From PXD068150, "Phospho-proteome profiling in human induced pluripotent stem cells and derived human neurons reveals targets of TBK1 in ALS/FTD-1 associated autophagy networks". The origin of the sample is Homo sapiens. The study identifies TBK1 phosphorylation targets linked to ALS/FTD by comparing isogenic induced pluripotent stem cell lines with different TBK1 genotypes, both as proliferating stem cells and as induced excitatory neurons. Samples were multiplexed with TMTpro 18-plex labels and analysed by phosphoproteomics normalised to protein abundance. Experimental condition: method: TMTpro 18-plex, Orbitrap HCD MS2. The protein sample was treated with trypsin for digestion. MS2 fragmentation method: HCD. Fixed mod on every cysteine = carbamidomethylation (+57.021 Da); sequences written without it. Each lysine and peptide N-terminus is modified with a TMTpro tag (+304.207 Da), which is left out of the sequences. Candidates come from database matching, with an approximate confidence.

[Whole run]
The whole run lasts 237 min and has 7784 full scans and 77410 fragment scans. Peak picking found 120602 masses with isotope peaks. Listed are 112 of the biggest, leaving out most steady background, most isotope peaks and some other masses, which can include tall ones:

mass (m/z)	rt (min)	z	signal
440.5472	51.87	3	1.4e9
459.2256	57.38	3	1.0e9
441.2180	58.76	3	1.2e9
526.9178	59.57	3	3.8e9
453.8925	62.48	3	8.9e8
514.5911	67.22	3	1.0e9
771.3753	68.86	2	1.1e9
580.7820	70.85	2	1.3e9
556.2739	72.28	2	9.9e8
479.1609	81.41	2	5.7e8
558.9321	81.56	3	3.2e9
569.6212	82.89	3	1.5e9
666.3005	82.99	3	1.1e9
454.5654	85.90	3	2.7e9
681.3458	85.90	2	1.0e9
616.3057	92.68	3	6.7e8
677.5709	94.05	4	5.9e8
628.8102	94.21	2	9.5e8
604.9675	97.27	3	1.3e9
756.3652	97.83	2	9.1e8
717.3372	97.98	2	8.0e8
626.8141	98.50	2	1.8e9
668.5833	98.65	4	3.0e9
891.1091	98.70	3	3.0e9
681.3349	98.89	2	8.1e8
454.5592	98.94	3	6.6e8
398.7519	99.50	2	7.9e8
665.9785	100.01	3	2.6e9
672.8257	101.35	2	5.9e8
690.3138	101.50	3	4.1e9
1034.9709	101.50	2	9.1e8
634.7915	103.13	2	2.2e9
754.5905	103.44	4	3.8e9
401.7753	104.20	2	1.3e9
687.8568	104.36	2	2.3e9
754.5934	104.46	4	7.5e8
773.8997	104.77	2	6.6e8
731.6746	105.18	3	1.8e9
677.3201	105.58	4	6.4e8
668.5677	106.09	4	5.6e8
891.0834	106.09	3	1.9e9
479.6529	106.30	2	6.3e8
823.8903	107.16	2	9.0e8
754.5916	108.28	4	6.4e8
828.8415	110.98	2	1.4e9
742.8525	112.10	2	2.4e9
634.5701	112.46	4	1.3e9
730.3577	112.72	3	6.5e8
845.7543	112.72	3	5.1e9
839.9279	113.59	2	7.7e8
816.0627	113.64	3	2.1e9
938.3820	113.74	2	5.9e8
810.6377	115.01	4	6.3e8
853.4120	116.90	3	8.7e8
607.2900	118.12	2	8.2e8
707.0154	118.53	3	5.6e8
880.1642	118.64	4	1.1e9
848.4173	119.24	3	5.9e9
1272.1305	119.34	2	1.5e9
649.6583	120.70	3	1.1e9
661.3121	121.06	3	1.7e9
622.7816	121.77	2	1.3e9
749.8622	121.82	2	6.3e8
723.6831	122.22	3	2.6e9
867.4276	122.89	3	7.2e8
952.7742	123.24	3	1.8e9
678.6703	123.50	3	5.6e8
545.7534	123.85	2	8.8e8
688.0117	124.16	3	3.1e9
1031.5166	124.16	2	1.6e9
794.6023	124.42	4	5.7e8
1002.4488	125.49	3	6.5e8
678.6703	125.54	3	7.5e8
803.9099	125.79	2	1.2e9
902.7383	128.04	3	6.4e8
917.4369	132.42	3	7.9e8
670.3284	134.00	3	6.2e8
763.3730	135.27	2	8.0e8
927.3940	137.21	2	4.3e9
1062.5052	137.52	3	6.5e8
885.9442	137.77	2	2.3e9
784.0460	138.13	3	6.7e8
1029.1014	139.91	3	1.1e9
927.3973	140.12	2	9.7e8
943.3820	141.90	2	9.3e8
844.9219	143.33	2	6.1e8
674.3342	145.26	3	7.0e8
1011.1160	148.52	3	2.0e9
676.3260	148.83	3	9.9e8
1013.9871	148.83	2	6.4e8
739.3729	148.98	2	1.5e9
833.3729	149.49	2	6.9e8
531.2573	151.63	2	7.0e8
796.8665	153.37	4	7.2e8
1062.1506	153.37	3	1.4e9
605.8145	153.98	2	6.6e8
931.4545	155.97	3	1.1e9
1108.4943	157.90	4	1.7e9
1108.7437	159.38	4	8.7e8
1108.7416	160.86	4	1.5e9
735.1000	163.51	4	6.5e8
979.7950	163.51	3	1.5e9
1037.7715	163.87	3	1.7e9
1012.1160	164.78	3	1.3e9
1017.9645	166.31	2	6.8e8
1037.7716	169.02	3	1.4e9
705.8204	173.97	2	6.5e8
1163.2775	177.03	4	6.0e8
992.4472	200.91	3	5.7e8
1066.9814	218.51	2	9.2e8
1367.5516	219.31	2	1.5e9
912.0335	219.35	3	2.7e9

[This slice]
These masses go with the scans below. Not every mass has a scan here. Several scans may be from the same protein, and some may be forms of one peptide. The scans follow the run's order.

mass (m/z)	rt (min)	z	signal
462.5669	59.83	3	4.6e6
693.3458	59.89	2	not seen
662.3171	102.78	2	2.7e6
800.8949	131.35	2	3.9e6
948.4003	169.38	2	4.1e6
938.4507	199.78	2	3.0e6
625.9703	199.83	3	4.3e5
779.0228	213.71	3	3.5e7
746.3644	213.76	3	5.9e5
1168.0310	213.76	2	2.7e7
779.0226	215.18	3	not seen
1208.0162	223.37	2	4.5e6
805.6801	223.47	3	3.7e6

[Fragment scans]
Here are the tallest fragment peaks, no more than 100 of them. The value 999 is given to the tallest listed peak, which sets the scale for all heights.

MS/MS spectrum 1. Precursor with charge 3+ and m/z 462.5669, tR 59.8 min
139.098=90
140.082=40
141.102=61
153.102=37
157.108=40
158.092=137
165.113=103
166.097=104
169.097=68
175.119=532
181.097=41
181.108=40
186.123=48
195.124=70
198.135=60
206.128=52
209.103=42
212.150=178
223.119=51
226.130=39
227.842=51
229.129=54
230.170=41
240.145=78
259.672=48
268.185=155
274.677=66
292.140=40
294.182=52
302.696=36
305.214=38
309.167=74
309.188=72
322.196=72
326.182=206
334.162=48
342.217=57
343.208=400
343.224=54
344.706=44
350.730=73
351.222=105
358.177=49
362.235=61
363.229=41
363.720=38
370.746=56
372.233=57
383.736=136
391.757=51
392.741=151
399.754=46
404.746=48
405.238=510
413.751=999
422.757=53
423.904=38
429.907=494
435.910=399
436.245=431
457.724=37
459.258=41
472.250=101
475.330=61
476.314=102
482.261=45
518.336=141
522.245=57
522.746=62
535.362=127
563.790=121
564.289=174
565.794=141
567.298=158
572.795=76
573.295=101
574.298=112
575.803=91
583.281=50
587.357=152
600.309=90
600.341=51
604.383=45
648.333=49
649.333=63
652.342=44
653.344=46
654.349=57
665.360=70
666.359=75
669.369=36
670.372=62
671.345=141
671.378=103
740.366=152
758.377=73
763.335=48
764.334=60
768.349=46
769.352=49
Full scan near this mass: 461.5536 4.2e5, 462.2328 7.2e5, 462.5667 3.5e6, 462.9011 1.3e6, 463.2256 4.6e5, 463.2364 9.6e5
Peptide: SRS(+79.97)AQEPAR
Match confidence: 80%
Competing matches: S(+79.97)RSAQEPAR - 15%
The peaks do not settle the modification site.
Protein: DnaJ homolog subfamily B member 1 (DNAJB1, P25685)
Annotated peaks (best match): [(157.108, "y(1)-H2O"), (158.092, "y(1)-NH3"), (175.119, "y(1)"), (229.129, "y(2)-NH3"), (274.677, "b(2)^2+"), (305.214, "tag ion"), (309.188, "b(3)-H3PO4^2+"), (326.182, "y(3)-NH3"), (343.208, "y(3)"), (344.706, "b(4)-H3PO4^2+"), (358.177, "b(3)^2+"), (429.907, "precursor-H3PO4^3+"), (457.724, "b(5)^2+"), (472.250, "y(4)"), (522.245, "b(6)^2+"), (522.746, "b(6)^2+ 13C"), (583.281, "y(5)-NH3"), (600.309, "y(5)"), (671.345, "y(6)"), (740.366, "y(7)-H3PO4"), (769.352, "b(4)-NH3")]

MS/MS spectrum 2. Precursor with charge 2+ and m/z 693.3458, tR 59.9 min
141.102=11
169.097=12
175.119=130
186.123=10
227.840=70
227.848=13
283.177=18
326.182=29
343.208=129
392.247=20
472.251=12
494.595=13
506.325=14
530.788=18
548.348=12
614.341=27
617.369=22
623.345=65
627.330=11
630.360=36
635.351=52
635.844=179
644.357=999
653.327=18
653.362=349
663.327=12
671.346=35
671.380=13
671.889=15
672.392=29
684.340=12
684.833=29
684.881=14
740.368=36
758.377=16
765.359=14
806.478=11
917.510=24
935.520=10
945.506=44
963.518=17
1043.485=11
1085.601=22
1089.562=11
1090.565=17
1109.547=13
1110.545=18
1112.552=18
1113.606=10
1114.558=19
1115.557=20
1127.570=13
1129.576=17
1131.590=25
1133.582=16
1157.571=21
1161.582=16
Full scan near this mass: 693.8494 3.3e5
Peptide: SRS(+79.97)AQEPAR
Match confidence: 98%
Protein: DnaJ homolog subfamily B member 1 (DNAJB1, P25685)
Annotated peaks: [(141.102, "int(PA-CO)"), (169.097, "int(PA)"), (175.119, "y(1)"), (326.182, "y(3)-NH3"), (343.208, "y(3)"), (392.247, "b(1)"), (472.251, "y(4)"), (548.348, "b(2)"), (617.369, "b(3)-H3PO4"), (644.357, "precursor-H3PO4^2+"), (671.346, "y(6)"), (684.340, "precursor-H2O^2+"), (684.833, "precursor-NH3^2+"), (740.368, "y(7)-H3PO4"), (945.506, "b(6)-H3PO4"), (1043.485, "b(6)"), (1113.606, "b(8)-H3PO4")]

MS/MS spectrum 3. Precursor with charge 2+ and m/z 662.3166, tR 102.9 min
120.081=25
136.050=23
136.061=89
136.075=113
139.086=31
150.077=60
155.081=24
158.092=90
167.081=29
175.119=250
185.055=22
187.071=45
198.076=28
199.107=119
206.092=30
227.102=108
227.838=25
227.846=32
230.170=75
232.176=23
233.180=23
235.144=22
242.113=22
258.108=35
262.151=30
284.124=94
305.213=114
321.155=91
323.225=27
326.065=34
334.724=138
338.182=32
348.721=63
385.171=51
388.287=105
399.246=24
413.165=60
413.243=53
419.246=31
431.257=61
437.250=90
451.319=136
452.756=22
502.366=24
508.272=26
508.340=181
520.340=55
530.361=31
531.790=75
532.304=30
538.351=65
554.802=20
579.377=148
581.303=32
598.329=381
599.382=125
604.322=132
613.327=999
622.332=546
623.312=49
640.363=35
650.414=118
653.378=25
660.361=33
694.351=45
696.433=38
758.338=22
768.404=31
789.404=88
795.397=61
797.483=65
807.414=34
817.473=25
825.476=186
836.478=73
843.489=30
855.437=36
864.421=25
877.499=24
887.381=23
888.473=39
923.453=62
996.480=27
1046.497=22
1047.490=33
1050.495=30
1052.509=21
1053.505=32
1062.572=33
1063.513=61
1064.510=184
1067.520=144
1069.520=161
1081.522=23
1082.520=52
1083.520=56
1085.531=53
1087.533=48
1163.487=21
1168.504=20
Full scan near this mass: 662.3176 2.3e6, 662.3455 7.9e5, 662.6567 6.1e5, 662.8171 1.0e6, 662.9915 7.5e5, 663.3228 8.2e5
Peptide: GS(+79.97)TAGEVYR
Match confidence: 99%
Protein: Nuclear receptor corepressor 1 (NCOR1, O75376)
Annotated peaks: [(136.075, "imm. Y"), (158.092, "y(1)-NH3"), (175.119, "y(1)"), (258.108, "int(AGE)"), (305.213, "tag ion"), (321.155, "y(2)-NH3"), (338.182, "y(2)"), (431.257, "b(2)-H3PO4"), (437.250, "y(3)"), (532.304, "b(3)-H3PO4"), (613.327, "precursor-H3PO4^2+"), (623.312, "y(5)"), (660.361, "b(5)-H3PO4"), (694.351, "y(6)"), (758.338, "b(5)"), (789.404, "b(6)-H3PO4"), (795.397, "y(7)"), (864.421, "y(8)-H3PO4"), (887.381, "b(6)"), (888.473, "b(7)-H3PO4")]

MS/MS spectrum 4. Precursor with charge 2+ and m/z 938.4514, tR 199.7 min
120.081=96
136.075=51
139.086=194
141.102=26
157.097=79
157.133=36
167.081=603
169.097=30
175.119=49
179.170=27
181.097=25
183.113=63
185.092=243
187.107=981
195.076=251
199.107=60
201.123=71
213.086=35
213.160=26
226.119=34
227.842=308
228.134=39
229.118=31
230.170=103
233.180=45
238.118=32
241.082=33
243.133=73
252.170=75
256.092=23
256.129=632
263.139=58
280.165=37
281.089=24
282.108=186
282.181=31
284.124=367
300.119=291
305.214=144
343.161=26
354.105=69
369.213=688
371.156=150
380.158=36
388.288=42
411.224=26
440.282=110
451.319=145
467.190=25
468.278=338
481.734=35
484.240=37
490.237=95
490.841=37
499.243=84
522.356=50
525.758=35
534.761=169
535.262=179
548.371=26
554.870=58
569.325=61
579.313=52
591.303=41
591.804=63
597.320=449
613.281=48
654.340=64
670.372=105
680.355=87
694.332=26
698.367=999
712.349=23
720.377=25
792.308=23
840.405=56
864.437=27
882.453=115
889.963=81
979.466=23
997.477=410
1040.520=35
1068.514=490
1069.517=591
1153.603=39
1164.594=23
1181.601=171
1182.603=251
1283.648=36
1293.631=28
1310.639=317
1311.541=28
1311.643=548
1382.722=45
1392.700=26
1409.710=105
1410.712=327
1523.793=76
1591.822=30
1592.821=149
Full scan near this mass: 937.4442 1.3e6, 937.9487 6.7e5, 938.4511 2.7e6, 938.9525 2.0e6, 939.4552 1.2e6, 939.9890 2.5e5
Peptide: YETPSDAIEVIS(+79.97)PA
Match confidence: 99%
Protein: Nuclear receptor corepressor 1 (NCOR1, O75376)
Annotated peaks: [(136.075, "imm. Y"), (157.097, "int(PS-CO)"), (167.081, "int(PS-H2O)"), (169.097, "y(2)-H2O"), (181.097, "int(TP-H2O)"), (185.092, "int(PS)"), (187.107, "y(2)"), (199.107, "int(TP)"), (201.123, "int(EV-CO)"), (213.160, "int(VI)"), (229.118, "int(EV)"), (243.133, "int(IE)"), (256.129, "y(3)-H3PO4"), (281.089, "int(IS(+79.97))"), (282.108, "int(PSD-H2O)"), (300.119, "int(PSD)"), (305.214, "tag ion"), (354.105, "y(3)"), (369.213, "y(4)-H3PO4"), (371.156, "int(PSDA)"), (380.158, "int(VIS(+79.97))"), (440.282, "a(1)"), (467.190, "y(4)"), (468.278, "b(1)"), (484.240, "int(PSDAI)"), (569.325, "a(2)"), (579.313, "b(2)-H2O"), (597.320, "b(2)"), (613.281, "int(PSDAIE)"), (670.372, "a(3)"), (680.355, "b(3)-H2O"), (698.367, "b(3)"), (864.437, "b(5)-H2O"), (882.453, "b(5)"), (979.466, "b(6)-H2O"), (997.477, "b(6)"), (1040.520, "a(7)"), (1068.514, "b(7)"), (1069.517, "b(7) 13C"), (1153.603, "a(8)"), (1181.601, "b(8)"), (1310.639, "b(9)"), (1409.710, "b(10)"), (1591.822, "b(12)-H3PO4")]

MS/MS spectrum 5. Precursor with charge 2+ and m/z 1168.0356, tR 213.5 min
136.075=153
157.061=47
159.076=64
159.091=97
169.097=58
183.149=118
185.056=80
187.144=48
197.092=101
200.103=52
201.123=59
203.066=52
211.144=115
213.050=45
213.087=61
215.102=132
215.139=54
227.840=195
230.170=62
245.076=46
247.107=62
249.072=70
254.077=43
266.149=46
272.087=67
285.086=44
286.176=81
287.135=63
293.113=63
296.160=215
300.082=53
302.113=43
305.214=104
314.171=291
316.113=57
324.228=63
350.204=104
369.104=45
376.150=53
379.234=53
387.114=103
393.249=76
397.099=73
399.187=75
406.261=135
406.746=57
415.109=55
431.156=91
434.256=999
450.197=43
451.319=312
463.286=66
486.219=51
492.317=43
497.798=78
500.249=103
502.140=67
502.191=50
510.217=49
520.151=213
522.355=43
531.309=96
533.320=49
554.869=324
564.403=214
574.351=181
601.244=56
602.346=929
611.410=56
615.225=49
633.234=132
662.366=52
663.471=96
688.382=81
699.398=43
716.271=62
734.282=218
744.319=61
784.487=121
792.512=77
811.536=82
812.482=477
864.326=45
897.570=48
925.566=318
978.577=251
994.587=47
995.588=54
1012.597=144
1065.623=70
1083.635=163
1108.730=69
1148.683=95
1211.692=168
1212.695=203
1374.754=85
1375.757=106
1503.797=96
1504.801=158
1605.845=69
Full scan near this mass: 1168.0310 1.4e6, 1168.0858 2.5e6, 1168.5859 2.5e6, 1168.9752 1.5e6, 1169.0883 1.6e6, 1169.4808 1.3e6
Peptide: EPAPLLSAQYETLS(+79.97)DSDD
Match confidence: 70%
Competing matches: EPAPLLSAQYETLSDS(+79.97)DD - 25%
The peaks do not settle the modification site.
Protein: Nuclear receptor corepressor 1 (NCOR1, O75376)
Annotated peaks (best match): [(136.075, "imm. Y"), (159.076, "int(SA)"), (169.097, "int(PA)"), (183.149, "int(PL-CO)"), (185.056, "int(DS-H2O)"), (187.144, "int(TL-CO)"), (200.103, "int(AQ)"), (201.123, "int(LS)"), (203.066, "int(DS)"), (211.144, "int(PL)"), (215.139, "int(TL)"), (249.072, "y(2)"), (266.149, "int(PAP)"), (287.135, "int(SAQ)"), (293.113, "int(YE)"), (305.214, "tag ion"), (324.228, "int(PLL)"), (379.234, "int(PAPL)"), (406.261, "a(1)"), (434.256, "b(1)"), (450.197, "int(SAQY)"), (492.317, "int(PAPLL)"), (520.151, "y(5)-H3PO4"), (531.309, "b(2)"), (574.351, "a(3)"), (602.346, "b(3)"), (633.234, "y(6)-H3PO4"), (699.398, "b(4)"), (734.282, "y(7)-H3PO4"), (784.487, "a(5)"), (812.482, "b(5)"), (897.570, "a(6)"), (925.566, "b(6)"), (994.587, "b(7)-H2O"), (995.588, "b(7)-H2O 13C"), (1012.597, "b(7)"), (1065.623, "b(8)-H2O"), (1083.635, "b(8)"), (1211.692, "b(9)"), (1212.695, "b(9) 13C"), (1374.754, "b(10)"), (1375.757, "b(10) 13C"), (1503.797, "b(11)"), (1504.801, "b(11) 13C")]

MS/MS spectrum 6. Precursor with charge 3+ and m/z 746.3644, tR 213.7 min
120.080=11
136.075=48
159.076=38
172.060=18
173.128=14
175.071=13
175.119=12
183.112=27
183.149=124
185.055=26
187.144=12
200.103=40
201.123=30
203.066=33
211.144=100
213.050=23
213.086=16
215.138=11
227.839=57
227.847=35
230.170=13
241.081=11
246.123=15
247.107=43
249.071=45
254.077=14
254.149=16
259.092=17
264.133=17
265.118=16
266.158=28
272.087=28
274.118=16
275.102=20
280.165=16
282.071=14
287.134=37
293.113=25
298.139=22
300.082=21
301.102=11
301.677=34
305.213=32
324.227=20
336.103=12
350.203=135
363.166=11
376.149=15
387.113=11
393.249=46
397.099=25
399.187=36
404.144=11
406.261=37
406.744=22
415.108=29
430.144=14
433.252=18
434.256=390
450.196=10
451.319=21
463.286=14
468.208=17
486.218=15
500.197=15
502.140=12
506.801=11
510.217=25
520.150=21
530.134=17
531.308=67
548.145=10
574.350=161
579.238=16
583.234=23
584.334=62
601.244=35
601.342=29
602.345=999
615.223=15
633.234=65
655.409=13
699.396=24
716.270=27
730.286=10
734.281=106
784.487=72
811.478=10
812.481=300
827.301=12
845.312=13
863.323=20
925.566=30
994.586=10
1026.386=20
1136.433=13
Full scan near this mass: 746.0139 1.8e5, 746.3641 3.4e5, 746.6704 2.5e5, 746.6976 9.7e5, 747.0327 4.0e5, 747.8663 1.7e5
Peptide: EPAPLLSAQYETLSDS(-18.01)DD
Match confidence: 70%
Competing matches: EPAPLLSAQYETLS(-18.01)DSDD - 15%; EPAPLLSAQYETLSD(-18.01)SDD - 5%
The peaks do not settle the modification site.
Protein: Nuclear receptor corepressor 1 (NCOR1, O75376)
Annotated peaks (best match): [(136.075, "imm. Y"), (159.076, "int(SA)"), (173.128, "int(LS-CO)"), (175.071, "int(SD-CO)"), (183.112, "int(LS-H2O)"), (183.149, "int(PL-CO)"), (185.055, "int(DS(-18.01))"), (187.144, "int(TL-CO)"), (200.103, "int(AQ)"), (201.123, "int(LS)"), (203.066, "int(SD)"), (211.144, "int(PL)"), (215.138, "int(TL)"), (249.071, "y(2)"), (254.077, "int(SDS(-18.01)-H2O)"), (265.118, "int(YE-CO)"), (272.087, "int(SDS(-18.01))"), (275.102, "int(YE-H2O)"), (287.134, "int(SAQ)"), (293.113, "int(YE)"), (300.082, "y(3)-H2O"), (305.213, "tag ion"), (324.227, "int(PLL)"), (363.166, "int(AQY)"), (387.113, "int(SDS(-18.01)D)"), (406.261, "a(1)"), (415.108, "y(4)-H2O"), (434.256, "b(1)"), (450.196, "int(SAQY)"), (502.140, "y(5)-H2O"), (520.150, "y(5)"), (531.308, "b(2)"), (574.350, "a(3)"), (584.334, "b(3)-H2O"), (602.345, "b(3)"), (615.223, "y(6)-H2O"), (633.234, "y(6)"), (699.396, "b(4)"), (716.270, "y(7)-H2O"), (734.281, "y(7)"), (784.487, "a(5)"), (812.481, "b(5)"), (845.312, "y(8)-H2O"), (863.323, "y(8)"), (925.566, "b(6)"), (994.586, "b(7)-H2O"), (1026.386, "y(9)"), (1136.433, "y(10)-H2O")]

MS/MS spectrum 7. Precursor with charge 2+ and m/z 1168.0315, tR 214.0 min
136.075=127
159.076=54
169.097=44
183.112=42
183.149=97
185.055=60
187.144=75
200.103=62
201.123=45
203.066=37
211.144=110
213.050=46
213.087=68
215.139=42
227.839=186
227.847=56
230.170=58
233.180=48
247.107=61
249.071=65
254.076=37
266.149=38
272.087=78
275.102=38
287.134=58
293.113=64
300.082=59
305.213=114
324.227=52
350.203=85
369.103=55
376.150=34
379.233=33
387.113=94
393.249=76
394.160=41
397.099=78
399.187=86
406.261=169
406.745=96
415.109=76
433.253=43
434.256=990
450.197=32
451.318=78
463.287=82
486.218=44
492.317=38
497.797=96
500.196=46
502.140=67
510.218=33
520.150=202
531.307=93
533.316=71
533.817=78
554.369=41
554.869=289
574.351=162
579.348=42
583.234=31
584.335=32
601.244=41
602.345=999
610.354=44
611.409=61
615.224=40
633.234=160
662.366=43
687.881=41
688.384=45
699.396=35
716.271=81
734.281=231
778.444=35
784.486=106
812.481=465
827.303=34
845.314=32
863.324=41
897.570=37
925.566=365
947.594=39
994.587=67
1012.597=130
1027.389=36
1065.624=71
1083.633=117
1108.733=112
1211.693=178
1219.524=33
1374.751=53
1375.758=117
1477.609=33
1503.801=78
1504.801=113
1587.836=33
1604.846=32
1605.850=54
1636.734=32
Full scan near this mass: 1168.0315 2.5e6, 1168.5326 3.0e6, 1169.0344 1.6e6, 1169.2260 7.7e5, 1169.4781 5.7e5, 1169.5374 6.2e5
Peptide: EPAPLLSAQYETLS(+79.97)DSDD
Match confidence: 75%
Competing matches: EPAPLLSAQYETLSDS(+79.97)DD - 20%
The peaks do not settle the modification site.
Protein: Nuclear receptor corepressor 1 (NCOR1, O75376)
Annotated peaks (best match): [(136.075, "imm. Y"), (159.076, "int(SA)"), (169.097, "int(PA)"), (183.112, "int(LS-H2O)"), (183.149, "int(PL-CO)"), (185.055, "int(DS-H2O)"), (187.144, "int(TL-CO)"), (200.103, "int(AQ)"), (201.123, "int(LS)"), (203.066, "int(DS)"), (211.144, "int(PL)"), (215.139, "int(TL)"), (249.071, "y(2)"), (266.149, "int(PAP)"), (275.102, "int(YE-H2O)"), (287.134, "int(SAQ)"), (293.113, "int(YE)"), (305.213, "tag ion"), (324.227, "int(PLL)"), (376.150, "int(YET-H2O)"), (379.233, "int(PAPL)"), (394.160, "int(YET)"), (406.261, "a(1)"), (434.256, "b(1)"), (450.197, "int(SAQY)"), (492.317, "int(PAPLL)"), (520.150, "y(5)-H3PO4"), (531.307, "b(2)"), (574.351, "a(3)"), (579.348, "int(PAPLLS)"), (584.335, "b(3)-H2O"), (602.345, "b(3)"), (610.354, "int(PLLSAQ)"), (633.234, "y(6)-H3PO4"), (699.396, "b(4)"), (734.281, "y(7)-H3PO4"), (784.486, "a(5)"), (812.481, "b(5)"), (863.324, "y(8)-H3PO4"), (897.570, "a(6)"), (925.566, "b(6)"), (994.587, "b(7)-H2O"), (1012.597, "b(7)"), (1065.624, "b(8)-H2O"), (1083.633, "b(8)"), (1211.693, "b(9)"), (1374.751, "b(10)"), (1503.801, "b(11)"), (1504.801, "b(11) 13C"), (1604.846, "b(12)"), (1605.850, "b(12) 13C")]

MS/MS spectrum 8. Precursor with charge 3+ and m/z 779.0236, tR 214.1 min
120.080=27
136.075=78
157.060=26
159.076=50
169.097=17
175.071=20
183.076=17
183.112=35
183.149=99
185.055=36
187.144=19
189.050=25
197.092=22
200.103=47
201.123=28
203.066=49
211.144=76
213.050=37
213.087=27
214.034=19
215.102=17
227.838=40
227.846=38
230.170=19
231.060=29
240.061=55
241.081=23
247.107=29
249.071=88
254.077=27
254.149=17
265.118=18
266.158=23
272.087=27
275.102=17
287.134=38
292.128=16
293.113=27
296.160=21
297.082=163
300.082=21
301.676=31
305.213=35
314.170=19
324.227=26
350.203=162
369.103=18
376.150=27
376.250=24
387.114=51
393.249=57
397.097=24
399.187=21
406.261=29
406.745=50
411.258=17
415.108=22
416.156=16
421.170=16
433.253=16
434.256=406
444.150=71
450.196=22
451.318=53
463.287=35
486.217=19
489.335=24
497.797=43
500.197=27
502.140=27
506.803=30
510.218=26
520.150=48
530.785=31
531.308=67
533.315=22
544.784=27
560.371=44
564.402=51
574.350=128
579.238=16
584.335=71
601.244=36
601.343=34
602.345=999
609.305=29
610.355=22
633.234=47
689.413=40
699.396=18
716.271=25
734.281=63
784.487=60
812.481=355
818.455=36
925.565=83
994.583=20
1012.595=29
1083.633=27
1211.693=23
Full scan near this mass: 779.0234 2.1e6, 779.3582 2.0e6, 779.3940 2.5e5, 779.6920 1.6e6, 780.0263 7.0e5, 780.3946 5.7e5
Peptide: EPAPLLSAQYETLS(+79.97)DSDD
Match confidence: 60%
Competing matches: EPAPLLSAQYETLSDS(+79.97)DD - 35%
The peaks do not settle the modification site.
Protein: Nuclear receptor corepressor 1 (NCOR1, O75376)
Annotated peaks (best match): [(136.075, "imm. Y"), (159.076, "int(SA)"), (169.097, "int(PA)"), (175.071, "int(DS-CO)"), (183.112, "int(LS-H2O)"), (183.149, "int(PL-CO)"), (185.055, "int(DS-H2O)"), (200.103, "int(AQ)"), (201.123, "int(LS)"), (203.066, "int(DS)"), (211.144, "int(PL)"), (231.060, "y(2)-H2O"), (249.071, "y(2)"), (265.118, "int(YE-CO)"), (275.102, "int(YE-H2O)"), (287.134, "int(SAQ)"), (292.128, "int(QY)"), (293.113, "int(YE)"), (305.213, "tag ion"), (324.227, "int(PLL)"), (406.261, "a(1)"), (411.258, "int(PLLS)"), (421.170, "int(QYE)"), (434.256, "b(1)"), (450.196, "int(SAQY)"), (520.150, "y(5)-H3PO4"), (531.308, "b(2)"), (574.350, "a(3)"), (584.335, "b(3)-H2O"), (602.345, "b(3)"), (610.355, "int(PLLSAQ)"), (633.234, "y(6)-H3PO4"), (699.396, "b(4)"), (734.281, "y(7)-H3PO4"), (784.487, "a(5)"), (812.481, "b(5)"), (925.565, "b(6)"), (994.583, "b(7)-H2O"), (1012.595, "b(7)"), (1083.633, "b(8)"), (1211.693, "b(9)")]

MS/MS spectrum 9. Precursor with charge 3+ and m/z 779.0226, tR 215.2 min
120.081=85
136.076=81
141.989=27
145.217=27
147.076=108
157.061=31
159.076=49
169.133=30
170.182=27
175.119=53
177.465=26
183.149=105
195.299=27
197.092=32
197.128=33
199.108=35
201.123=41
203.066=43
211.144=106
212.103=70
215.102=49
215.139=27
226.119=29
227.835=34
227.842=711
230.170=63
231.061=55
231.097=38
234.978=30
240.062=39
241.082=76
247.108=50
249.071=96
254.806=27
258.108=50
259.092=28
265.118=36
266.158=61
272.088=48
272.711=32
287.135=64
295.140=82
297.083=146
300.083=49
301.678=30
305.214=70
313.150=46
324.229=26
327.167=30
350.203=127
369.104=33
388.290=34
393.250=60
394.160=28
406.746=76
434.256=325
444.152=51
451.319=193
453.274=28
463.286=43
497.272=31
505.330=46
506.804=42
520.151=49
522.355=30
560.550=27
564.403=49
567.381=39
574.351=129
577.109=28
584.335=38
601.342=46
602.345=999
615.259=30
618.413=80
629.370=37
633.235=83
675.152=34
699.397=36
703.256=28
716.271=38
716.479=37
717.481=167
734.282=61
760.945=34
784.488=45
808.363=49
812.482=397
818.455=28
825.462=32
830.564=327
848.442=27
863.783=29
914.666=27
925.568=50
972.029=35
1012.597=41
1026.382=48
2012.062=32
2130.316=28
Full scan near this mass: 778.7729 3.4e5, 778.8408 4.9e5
Peptide: EPAPLLSAQYETLS(+79.97)DSDD
Match confidence: 60%
Competing matches: EPAPLLSAQYETLSDS(+79.97)DD - 35%
The peaks do not settle the modification site.
Protein: Nuclear receptor corepressor 1 (NCOR1, O75376)
Annotated peaks (best match): [(136.076, "imm. Y"), (231.061, "y(2)-H2O"), (249.071, "y(2)"), (287.135, "int(SAQ)"), (305.214, "tag ion"), (324.229, "int(PLL)"), (394.160, "int(YET)"), (434.256, "b(1)"), (520.151, "y(5)-H3PO4"), (574.351, "a(3)"), (584.335, "b(3)-H2O"), (602.345, "b(3)"), (633.235, "y(6)-H3PO4"), (699.397, "b(4)"), (734.282, "y(7)-H3PO4"), (784.488, "a(5)"), (812.482, "b(5)"), (925.568, "b(6)"), (1012.597, "b(7)"), (1026.382, "y(9)-H3PO4")]

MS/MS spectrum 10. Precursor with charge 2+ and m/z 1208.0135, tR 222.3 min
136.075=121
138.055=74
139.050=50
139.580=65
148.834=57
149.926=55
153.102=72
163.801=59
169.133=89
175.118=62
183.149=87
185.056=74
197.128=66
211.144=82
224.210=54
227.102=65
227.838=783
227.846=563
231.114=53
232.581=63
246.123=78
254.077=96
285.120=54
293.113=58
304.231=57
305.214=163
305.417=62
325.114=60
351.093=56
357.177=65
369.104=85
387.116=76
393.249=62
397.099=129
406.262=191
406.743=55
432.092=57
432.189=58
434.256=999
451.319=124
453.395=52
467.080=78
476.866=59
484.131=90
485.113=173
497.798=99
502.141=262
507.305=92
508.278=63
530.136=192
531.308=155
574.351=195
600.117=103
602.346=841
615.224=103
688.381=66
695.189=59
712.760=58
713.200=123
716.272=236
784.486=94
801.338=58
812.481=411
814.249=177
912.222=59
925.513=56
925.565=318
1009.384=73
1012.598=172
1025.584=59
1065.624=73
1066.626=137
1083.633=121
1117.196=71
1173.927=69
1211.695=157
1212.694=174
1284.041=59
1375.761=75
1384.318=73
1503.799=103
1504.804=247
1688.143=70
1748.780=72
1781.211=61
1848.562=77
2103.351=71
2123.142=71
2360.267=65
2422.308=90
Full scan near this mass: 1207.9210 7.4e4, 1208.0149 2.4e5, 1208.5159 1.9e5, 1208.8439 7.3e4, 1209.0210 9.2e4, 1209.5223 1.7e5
Peptide: EPAPLLSAQYETLS(+79.97)DS(+79.97)DD
Match confidence: 95%
Protein: Nuclear receptor corepressor 1 (NCOR1, O75376)
Annotated peaks: [(136.075, "imm. Y"), (305.214, "tag ion"), (406.262, "a(1)"), (434.256, "b(1)"), (531.308, "b(2)"), (574.351, "a(3)"), (600.117, "y(5)-H3PO4"), (602.346, "b(3)"), (713.200, "y(6)-H3PO4"), (784.486, "a(5)"), (812.481, "b(5)"), (814.249, "y(7)-H3PO4"), (912.222, "y(7)"), (925.565, "b(6)"), (1012.598, "b(7)"), (1065.624, "b(8)-H2O"), (1083.633, "b(8)"), (1211.695, "b(9)"), (1212.694, "b(9) 13C"), (1503.799, "b(11)")]

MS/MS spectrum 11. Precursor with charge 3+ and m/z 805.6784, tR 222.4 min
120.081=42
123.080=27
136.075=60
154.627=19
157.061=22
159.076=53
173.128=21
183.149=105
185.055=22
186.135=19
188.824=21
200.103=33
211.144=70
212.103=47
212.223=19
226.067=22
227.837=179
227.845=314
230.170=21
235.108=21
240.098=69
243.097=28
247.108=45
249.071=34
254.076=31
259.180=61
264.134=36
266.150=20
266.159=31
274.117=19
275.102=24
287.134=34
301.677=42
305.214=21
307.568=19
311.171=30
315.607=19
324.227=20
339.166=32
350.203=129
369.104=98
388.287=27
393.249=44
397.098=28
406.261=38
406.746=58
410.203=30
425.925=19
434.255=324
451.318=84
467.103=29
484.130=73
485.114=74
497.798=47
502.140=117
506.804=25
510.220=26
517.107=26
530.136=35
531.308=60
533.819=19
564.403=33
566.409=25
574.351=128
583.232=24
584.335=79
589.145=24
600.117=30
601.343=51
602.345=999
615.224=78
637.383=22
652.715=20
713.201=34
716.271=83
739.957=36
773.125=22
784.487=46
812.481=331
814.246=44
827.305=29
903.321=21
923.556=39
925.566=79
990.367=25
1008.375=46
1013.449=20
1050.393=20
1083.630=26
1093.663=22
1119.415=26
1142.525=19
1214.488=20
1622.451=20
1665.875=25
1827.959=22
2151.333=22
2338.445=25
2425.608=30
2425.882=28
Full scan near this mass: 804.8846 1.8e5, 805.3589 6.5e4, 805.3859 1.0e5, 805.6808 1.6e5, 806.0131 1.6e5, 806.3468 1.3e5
Same neutral mass as scan 10, in a different charge state and at about the same time. Shared peaks include that scan's b(1), b(2), b(3), b(5), b(6) and b(8).
Peptide: EPAPLLSAQYETLS(+79.97)DS(+79.97)DD
Match confidence: 85%
Competing matches: EPAPLLSAQYET(+79.97)LSDS(+79.97)DD - 5%
The peaks do not settle the modification site.
Protein: Nuclear receptor corepressor 1 (NCOR1, O75376)
Annotated peaks (best match): [(136.075, "imm. Y"), (249.071, "y(2)"), (266.150, "int(PAP)"), (287.134, "int(SAQ)"), (305.214, "tag ion"), (324.227, "int(PLL)"), (406.261, "a(1)"), (434.255, "b(1)"), (531.308, "b(2)"), (574.351, "a(3)"), (584.335, "b(3)-H2O"), (600.117, "y(5)-H3PO4"), (602.345, "b(3)"), (713.201, "y(6)-H3PO4"), (784.487, "a(5)"), (812.481, "b(5)"), (814.246, "y(7)-H3PO4"), (925.566, "b(6)"), (1083.630, "b(8)")]

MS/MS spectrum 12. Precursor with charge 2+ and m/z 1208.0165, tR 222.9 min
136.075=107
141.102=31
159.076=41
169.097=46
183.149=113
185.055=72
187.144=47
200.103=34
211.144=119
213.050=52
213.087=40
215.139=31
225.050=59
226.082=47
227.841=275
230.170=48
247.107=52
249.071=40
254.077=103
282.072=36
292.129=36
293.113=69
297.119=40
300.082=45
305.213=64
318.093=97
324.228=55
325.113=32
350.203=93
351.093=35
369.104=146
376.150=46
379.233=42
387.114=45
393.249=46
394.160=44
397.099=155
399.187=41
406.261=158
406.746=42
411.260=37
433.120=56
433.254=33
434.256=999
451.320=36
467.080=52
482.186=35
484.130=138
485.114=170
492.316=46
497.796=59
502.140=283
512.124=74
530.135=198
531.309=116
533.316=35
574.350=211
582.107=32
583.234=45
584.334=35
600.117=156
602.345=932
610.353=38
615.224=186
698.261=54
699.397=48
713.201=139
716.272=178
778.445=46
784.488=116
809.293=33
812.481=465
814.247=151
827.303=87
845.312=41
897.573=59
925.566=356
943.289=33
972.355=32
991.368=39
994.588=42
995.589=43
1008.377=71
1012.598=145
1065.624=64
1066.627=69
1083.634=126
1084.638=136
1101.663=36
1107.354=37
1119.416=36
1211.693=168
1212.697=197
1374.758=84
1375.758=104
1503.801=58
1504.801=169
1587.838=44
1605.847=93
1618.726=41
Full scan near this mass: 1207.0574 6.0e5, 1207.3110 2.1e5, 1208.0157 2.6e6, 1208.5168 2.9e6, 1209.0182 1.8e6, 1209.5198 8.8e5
Same neutral mass as scan 11, in a different charge state and at about the same time. Shared peaks include that scan's b(1), b(2), b(3), b(5), b(6), b(8) and y(2).
Peptide: EPAPLLSAQYETLS(+79.97)DS(+79.97)DD
Match confidence: 98%
Protein: Nuclear receptor corepressor 1 (NCOR1, O75376)
Annotated peaks: [(136.075, "imm. Y"), (141.102, "int(PA-CO)"), (159.076, "int(SA)"), (169.097, "int(PA)"), (183.149, "int(PL-CO)"), (187.144, "int(TL-CO)"), (200.103, "int(AQ)"), (211.144, "int(PL)"), (215.139, "int(TL)"), (249.071, "y(2)"), (292.129, "int(QY)"), (293.113, "int(YE)"), (305.213, "tag ion"), (318.093, "y(3)-H3PO4"), (324.228, "int(PLL)"), (376.150, "int(YET-H2O)"), (379.233, "int(PAPL)"), (394.160, "int(YET)"), (406.261, "a(1)"), (411.260, "int(PLLS)"), (433.120, "y(4)-H3PO4"), (434.256, "b(1)"), (492.316, "int(PAPLL)"), (531.309, "b(2)"), (574.350, "a(3)"), (584.334, "b(3)-H2O"), (600.117, "y(5)-H3PO4"), (602.345, "b(3)"), (610.353, "int(PLLSAQ)"), (699.397, "b(4)"), (713.201, "y(6)-H3PO4"), (784.488, "a(5)"), (812.481, "b(5)"), (814.247, "y(7)-H3PO4"), (897.573, "a(6)"), (925.566, "b(6)"), (943.289, "y(8)-H3PO4"), (994.588, "b(7)-H2O"), (995.589, "b(7)-H2O 13C"), (1012.598, "b(7)"), (1065.624, "b(8)-H2O"), (1066.627, "b(8)-H2O 13C"), (1083.634, "b(8)"), (1084.638, "b(8) 13C"), (1211.693, "b(9)"), (1212.697, "b(9) 13C"), (1374.758, "b(10)"), (1375.758, "b(10) 13C"), (1503.801, "b(11)")]

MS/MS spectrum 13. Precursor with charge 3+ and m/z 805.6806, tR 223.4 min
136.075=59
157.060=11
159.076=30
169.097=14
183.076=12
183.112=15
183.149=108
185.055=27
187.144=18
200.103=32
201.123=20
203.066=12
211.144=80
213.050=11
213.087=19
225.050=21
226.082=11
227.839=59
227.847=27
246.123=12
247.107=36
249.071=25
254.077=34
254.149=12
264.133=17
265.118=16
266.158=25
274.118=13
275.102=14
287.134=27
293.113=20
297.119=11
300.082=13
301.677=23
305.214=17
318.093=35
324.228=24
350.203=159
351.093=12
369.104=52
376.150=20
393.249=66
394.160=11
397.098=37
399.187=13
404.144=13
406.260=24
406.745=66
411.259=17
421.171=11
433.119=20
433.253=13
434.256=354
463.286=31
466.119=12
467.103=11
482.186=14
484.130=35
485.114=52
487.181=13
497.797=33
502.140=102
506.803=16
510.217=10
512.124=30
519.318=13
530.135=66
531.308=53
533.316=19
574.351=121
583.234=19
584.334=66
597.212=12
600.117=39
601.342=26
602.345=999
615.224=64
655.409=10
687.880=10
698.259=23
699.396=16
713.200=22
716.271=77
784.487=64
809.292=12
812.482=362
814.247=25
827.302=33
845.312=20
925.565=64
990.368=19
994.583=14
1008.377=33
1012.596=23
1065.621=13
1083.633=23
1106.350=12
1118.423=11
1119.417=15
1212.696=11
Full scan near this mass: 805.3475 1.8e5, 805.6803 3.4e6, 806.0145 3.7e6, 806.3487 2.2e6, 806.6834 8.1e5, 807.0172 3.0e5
Same neutral mass as scan 12, at another charge. Shared peaks include that scan's b(2), b(3), b(4), b(5), b(6), b(7), b(8) and y(2).
Peptide: EPAPLLSAQYETLS(+79.97)DS(+79.97)DD
Match confidence: 80%
Competing matches: EPAPLLSAQYET(+79.97)LSDS(+79.97)DD - 10%
The peaks do not settle the modification site.
Protein: Nuclear receptor corepressor 1 (NCOR1, O75376)
Annotated peaks (best match): [(136.075, "imm. Y"), (159.076, "int(SA)"), (169.097, "int(PA)"), (183.112, "int(LS-H2O)"), (183.149, "int(PL-CO)"), (200.103, "int(AQ)"), (201.123, "int(LS)"), (211.144, "int(PL)"), (249.071, "y(2)"), (265.118, "int(YE-CO)"), (275.102, "int(YE-H2O)"), (287.134, "int(SAQ)"), (293.113, "int(YE)"), (305.214, "tag ion"), (318.093, "y(3)-H3PO4"), (324.228, "int(PLL)"), (376.150, "int(YET-H2O)"), (394.160, "int(YET)"), (406.260, "a(1)"), (411.259, "int(PLLS)"), (421.171, "int(QYE)"), (433.119, "y(4)-H3PO4"), (434.256, "b(1)"), (531.308, "b(2)"), (574.351, "a(3)"), (584.334, "b(3)-H2O"), (600.117, "y(5)-H3PO4"), (602.345, "b(3)"), (699.396, "b(4)"), (713.200, "y(6)-H3PO4"), (784.487, "a(5)"), (812.482, "b(5)"), (814.247, "y(7)-H3PO4"), (925.565, "b(6)"), (994.583, "b(7)-H2O"), (1012.596, "b(7)"), (1065.621, "b(8)-H2O"), (1083.633, "b(8)"), (1106.350, "y(9)-H3PO4")]

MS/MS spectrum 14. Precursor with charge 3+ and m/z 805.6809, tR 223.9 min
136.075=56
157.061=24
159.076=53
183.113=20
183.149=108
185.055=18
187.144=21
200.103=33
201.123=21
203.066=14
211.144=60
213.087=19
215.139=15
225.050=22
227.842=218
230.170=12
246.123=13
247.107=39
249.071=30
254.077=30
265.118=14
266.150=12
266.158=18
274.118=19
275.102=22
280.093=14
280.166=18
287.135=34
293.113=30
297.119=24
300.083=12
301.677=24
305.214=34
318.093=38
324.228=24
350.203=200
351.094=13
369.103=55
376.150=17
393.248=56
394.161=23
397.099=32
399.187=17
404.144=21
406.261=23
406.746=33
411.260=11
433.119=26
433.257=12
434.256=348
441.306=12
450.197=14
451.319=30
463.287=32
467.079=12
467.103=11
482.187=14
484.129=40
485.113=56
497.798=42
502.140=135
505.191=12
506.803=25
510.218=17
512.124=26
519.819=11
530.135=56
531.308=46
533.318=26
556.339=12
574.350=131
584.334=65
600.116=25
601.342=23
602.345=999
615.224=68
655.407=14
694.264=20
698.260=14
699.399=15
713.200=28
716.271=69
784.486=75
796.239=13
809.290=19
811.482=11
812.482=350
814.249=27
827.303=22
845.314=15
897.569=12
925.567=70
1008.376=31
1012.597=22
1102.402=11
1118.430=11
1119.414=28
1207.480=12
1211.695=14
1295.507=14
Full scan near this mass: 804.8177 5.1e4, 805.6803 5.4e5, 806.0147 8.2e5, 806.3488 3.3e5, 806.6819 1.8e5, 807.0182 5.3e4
Same neutral mass as scan 12, in a different charge state. Recurring here: that scan's b(2), b(3), b(4), b(5), b(6), b(7), b(9) and y(2).
Peptide: EPAPLLSAQYETLS(+79.97)DS(+79.97)DD
Match confidence: 80%
Competing matches: EPAPLLSAQYET(+79.97)LSDS(+79.97)DD - 10%
The peaks do not settle the modification site.
Protein: Nuclear receptor corepressor 1 (NCOR1, O75376)
Annotated peaks (best match): [(136.075, "imm. Y"), (159.076, "int(SA)"), (183.113, "int(LS-H2O)"), (183.149, "int(PL-CO)"), (187.144, "int(TL-CO)"), (200.103, "int(AQ)"), (201.123, "int(LS)"), (211.144, "int(PL)"), (215.139, "int(TL)"), (249.071, "y(2)"), (265.118, "int(YE-CO)"), (266.150, "int(PAP)"), (275.102, "int(YE-H2O)"), (287.135, "int(SAQ)"), (293.113, "int(YE)"), (305.214, "tag ion"), (318.093, "y(3)-H3PO4"), (324.228, "int(PLL)"), (376.150, "int(YET-H2O)"), (394.161, "int(YET)"), (406.261, "a(1)"), (411.260, "int(PLLS)"), (433.119, "y(4)-H3PO4"), (434.256, "b(1)"), (450.197, "int(SAQY)"), (531.308, "b(2)"), (574.350, "a(3)"), (584.334, "b(3)-H2O"), (600.116, "y(5)-H3PO4"), (602.345, "b(3)"), (699.399, "b(4)"), (713.200, "y(6)-H3PO4"), (784.486, "a(5)"), (812.482, "b(5)"), (814.249, "y(7)-H3PO4"), (897.569, "a(6)"), (925.567, "b(6)"), (1012.597, "b(7)"), (1211.695, "b(9)")]

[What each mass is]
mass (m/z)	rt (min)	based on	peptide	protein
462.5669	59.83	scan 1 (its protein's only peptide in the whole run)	SRS(+79.97)AQEPAR (site uncertain)	DNAJB1 (rests on one peptide)
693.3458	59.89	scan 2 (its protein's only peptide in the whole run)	SRS(+79.97)AQEPAR	DNAJB1 (rests on one peptide)
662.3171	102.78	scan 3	GS(+79.97)TAGEVYR	NCOR1
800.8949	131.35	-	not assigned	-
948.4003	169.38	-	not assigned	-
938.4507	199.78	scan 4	YETPSDAIEVIS(+79.97)PA	NCOR1
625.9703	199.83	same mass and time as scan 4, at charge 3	YETPSDAIEVIS(+79.97)PA	NCOR1
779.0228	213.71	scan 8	EPAPLLSAQYETLS(+79.97)DSDD (site uncertain)	NCOR1
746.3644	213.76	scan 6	EPAPLLSAQYETLSDS(-18.01)DD (site uncertain)	NCOR1
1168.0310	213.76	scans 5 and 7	EPAPLLSAQYETLS(+79.97)DSDD (site uncertain)	NCOR1
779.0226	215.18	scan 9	EPAPLLSAQYETLS(+79.97)DSDD (site uncertain)	NCOR1
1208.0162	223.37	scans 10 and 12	EPAPLLSAQYETLS(+79.97)DS(+79.97)DD	NCOR1
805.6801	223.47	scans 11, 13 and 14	EPAPLLSAQYETLS(+79.97)DS(+79.97)DD (site uncertain)	NCOR1

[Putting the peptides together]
- Scans 3, 4, 5, 6, 7, 8, 9, 10, 11, 12, 13 and 14: 3 peptides of Nuclear receptor corepressor 1 (NCOR1, O75376). These scans cover residues 1553-1561, 1966-1979 and 2423-2440 of its 2440 residues.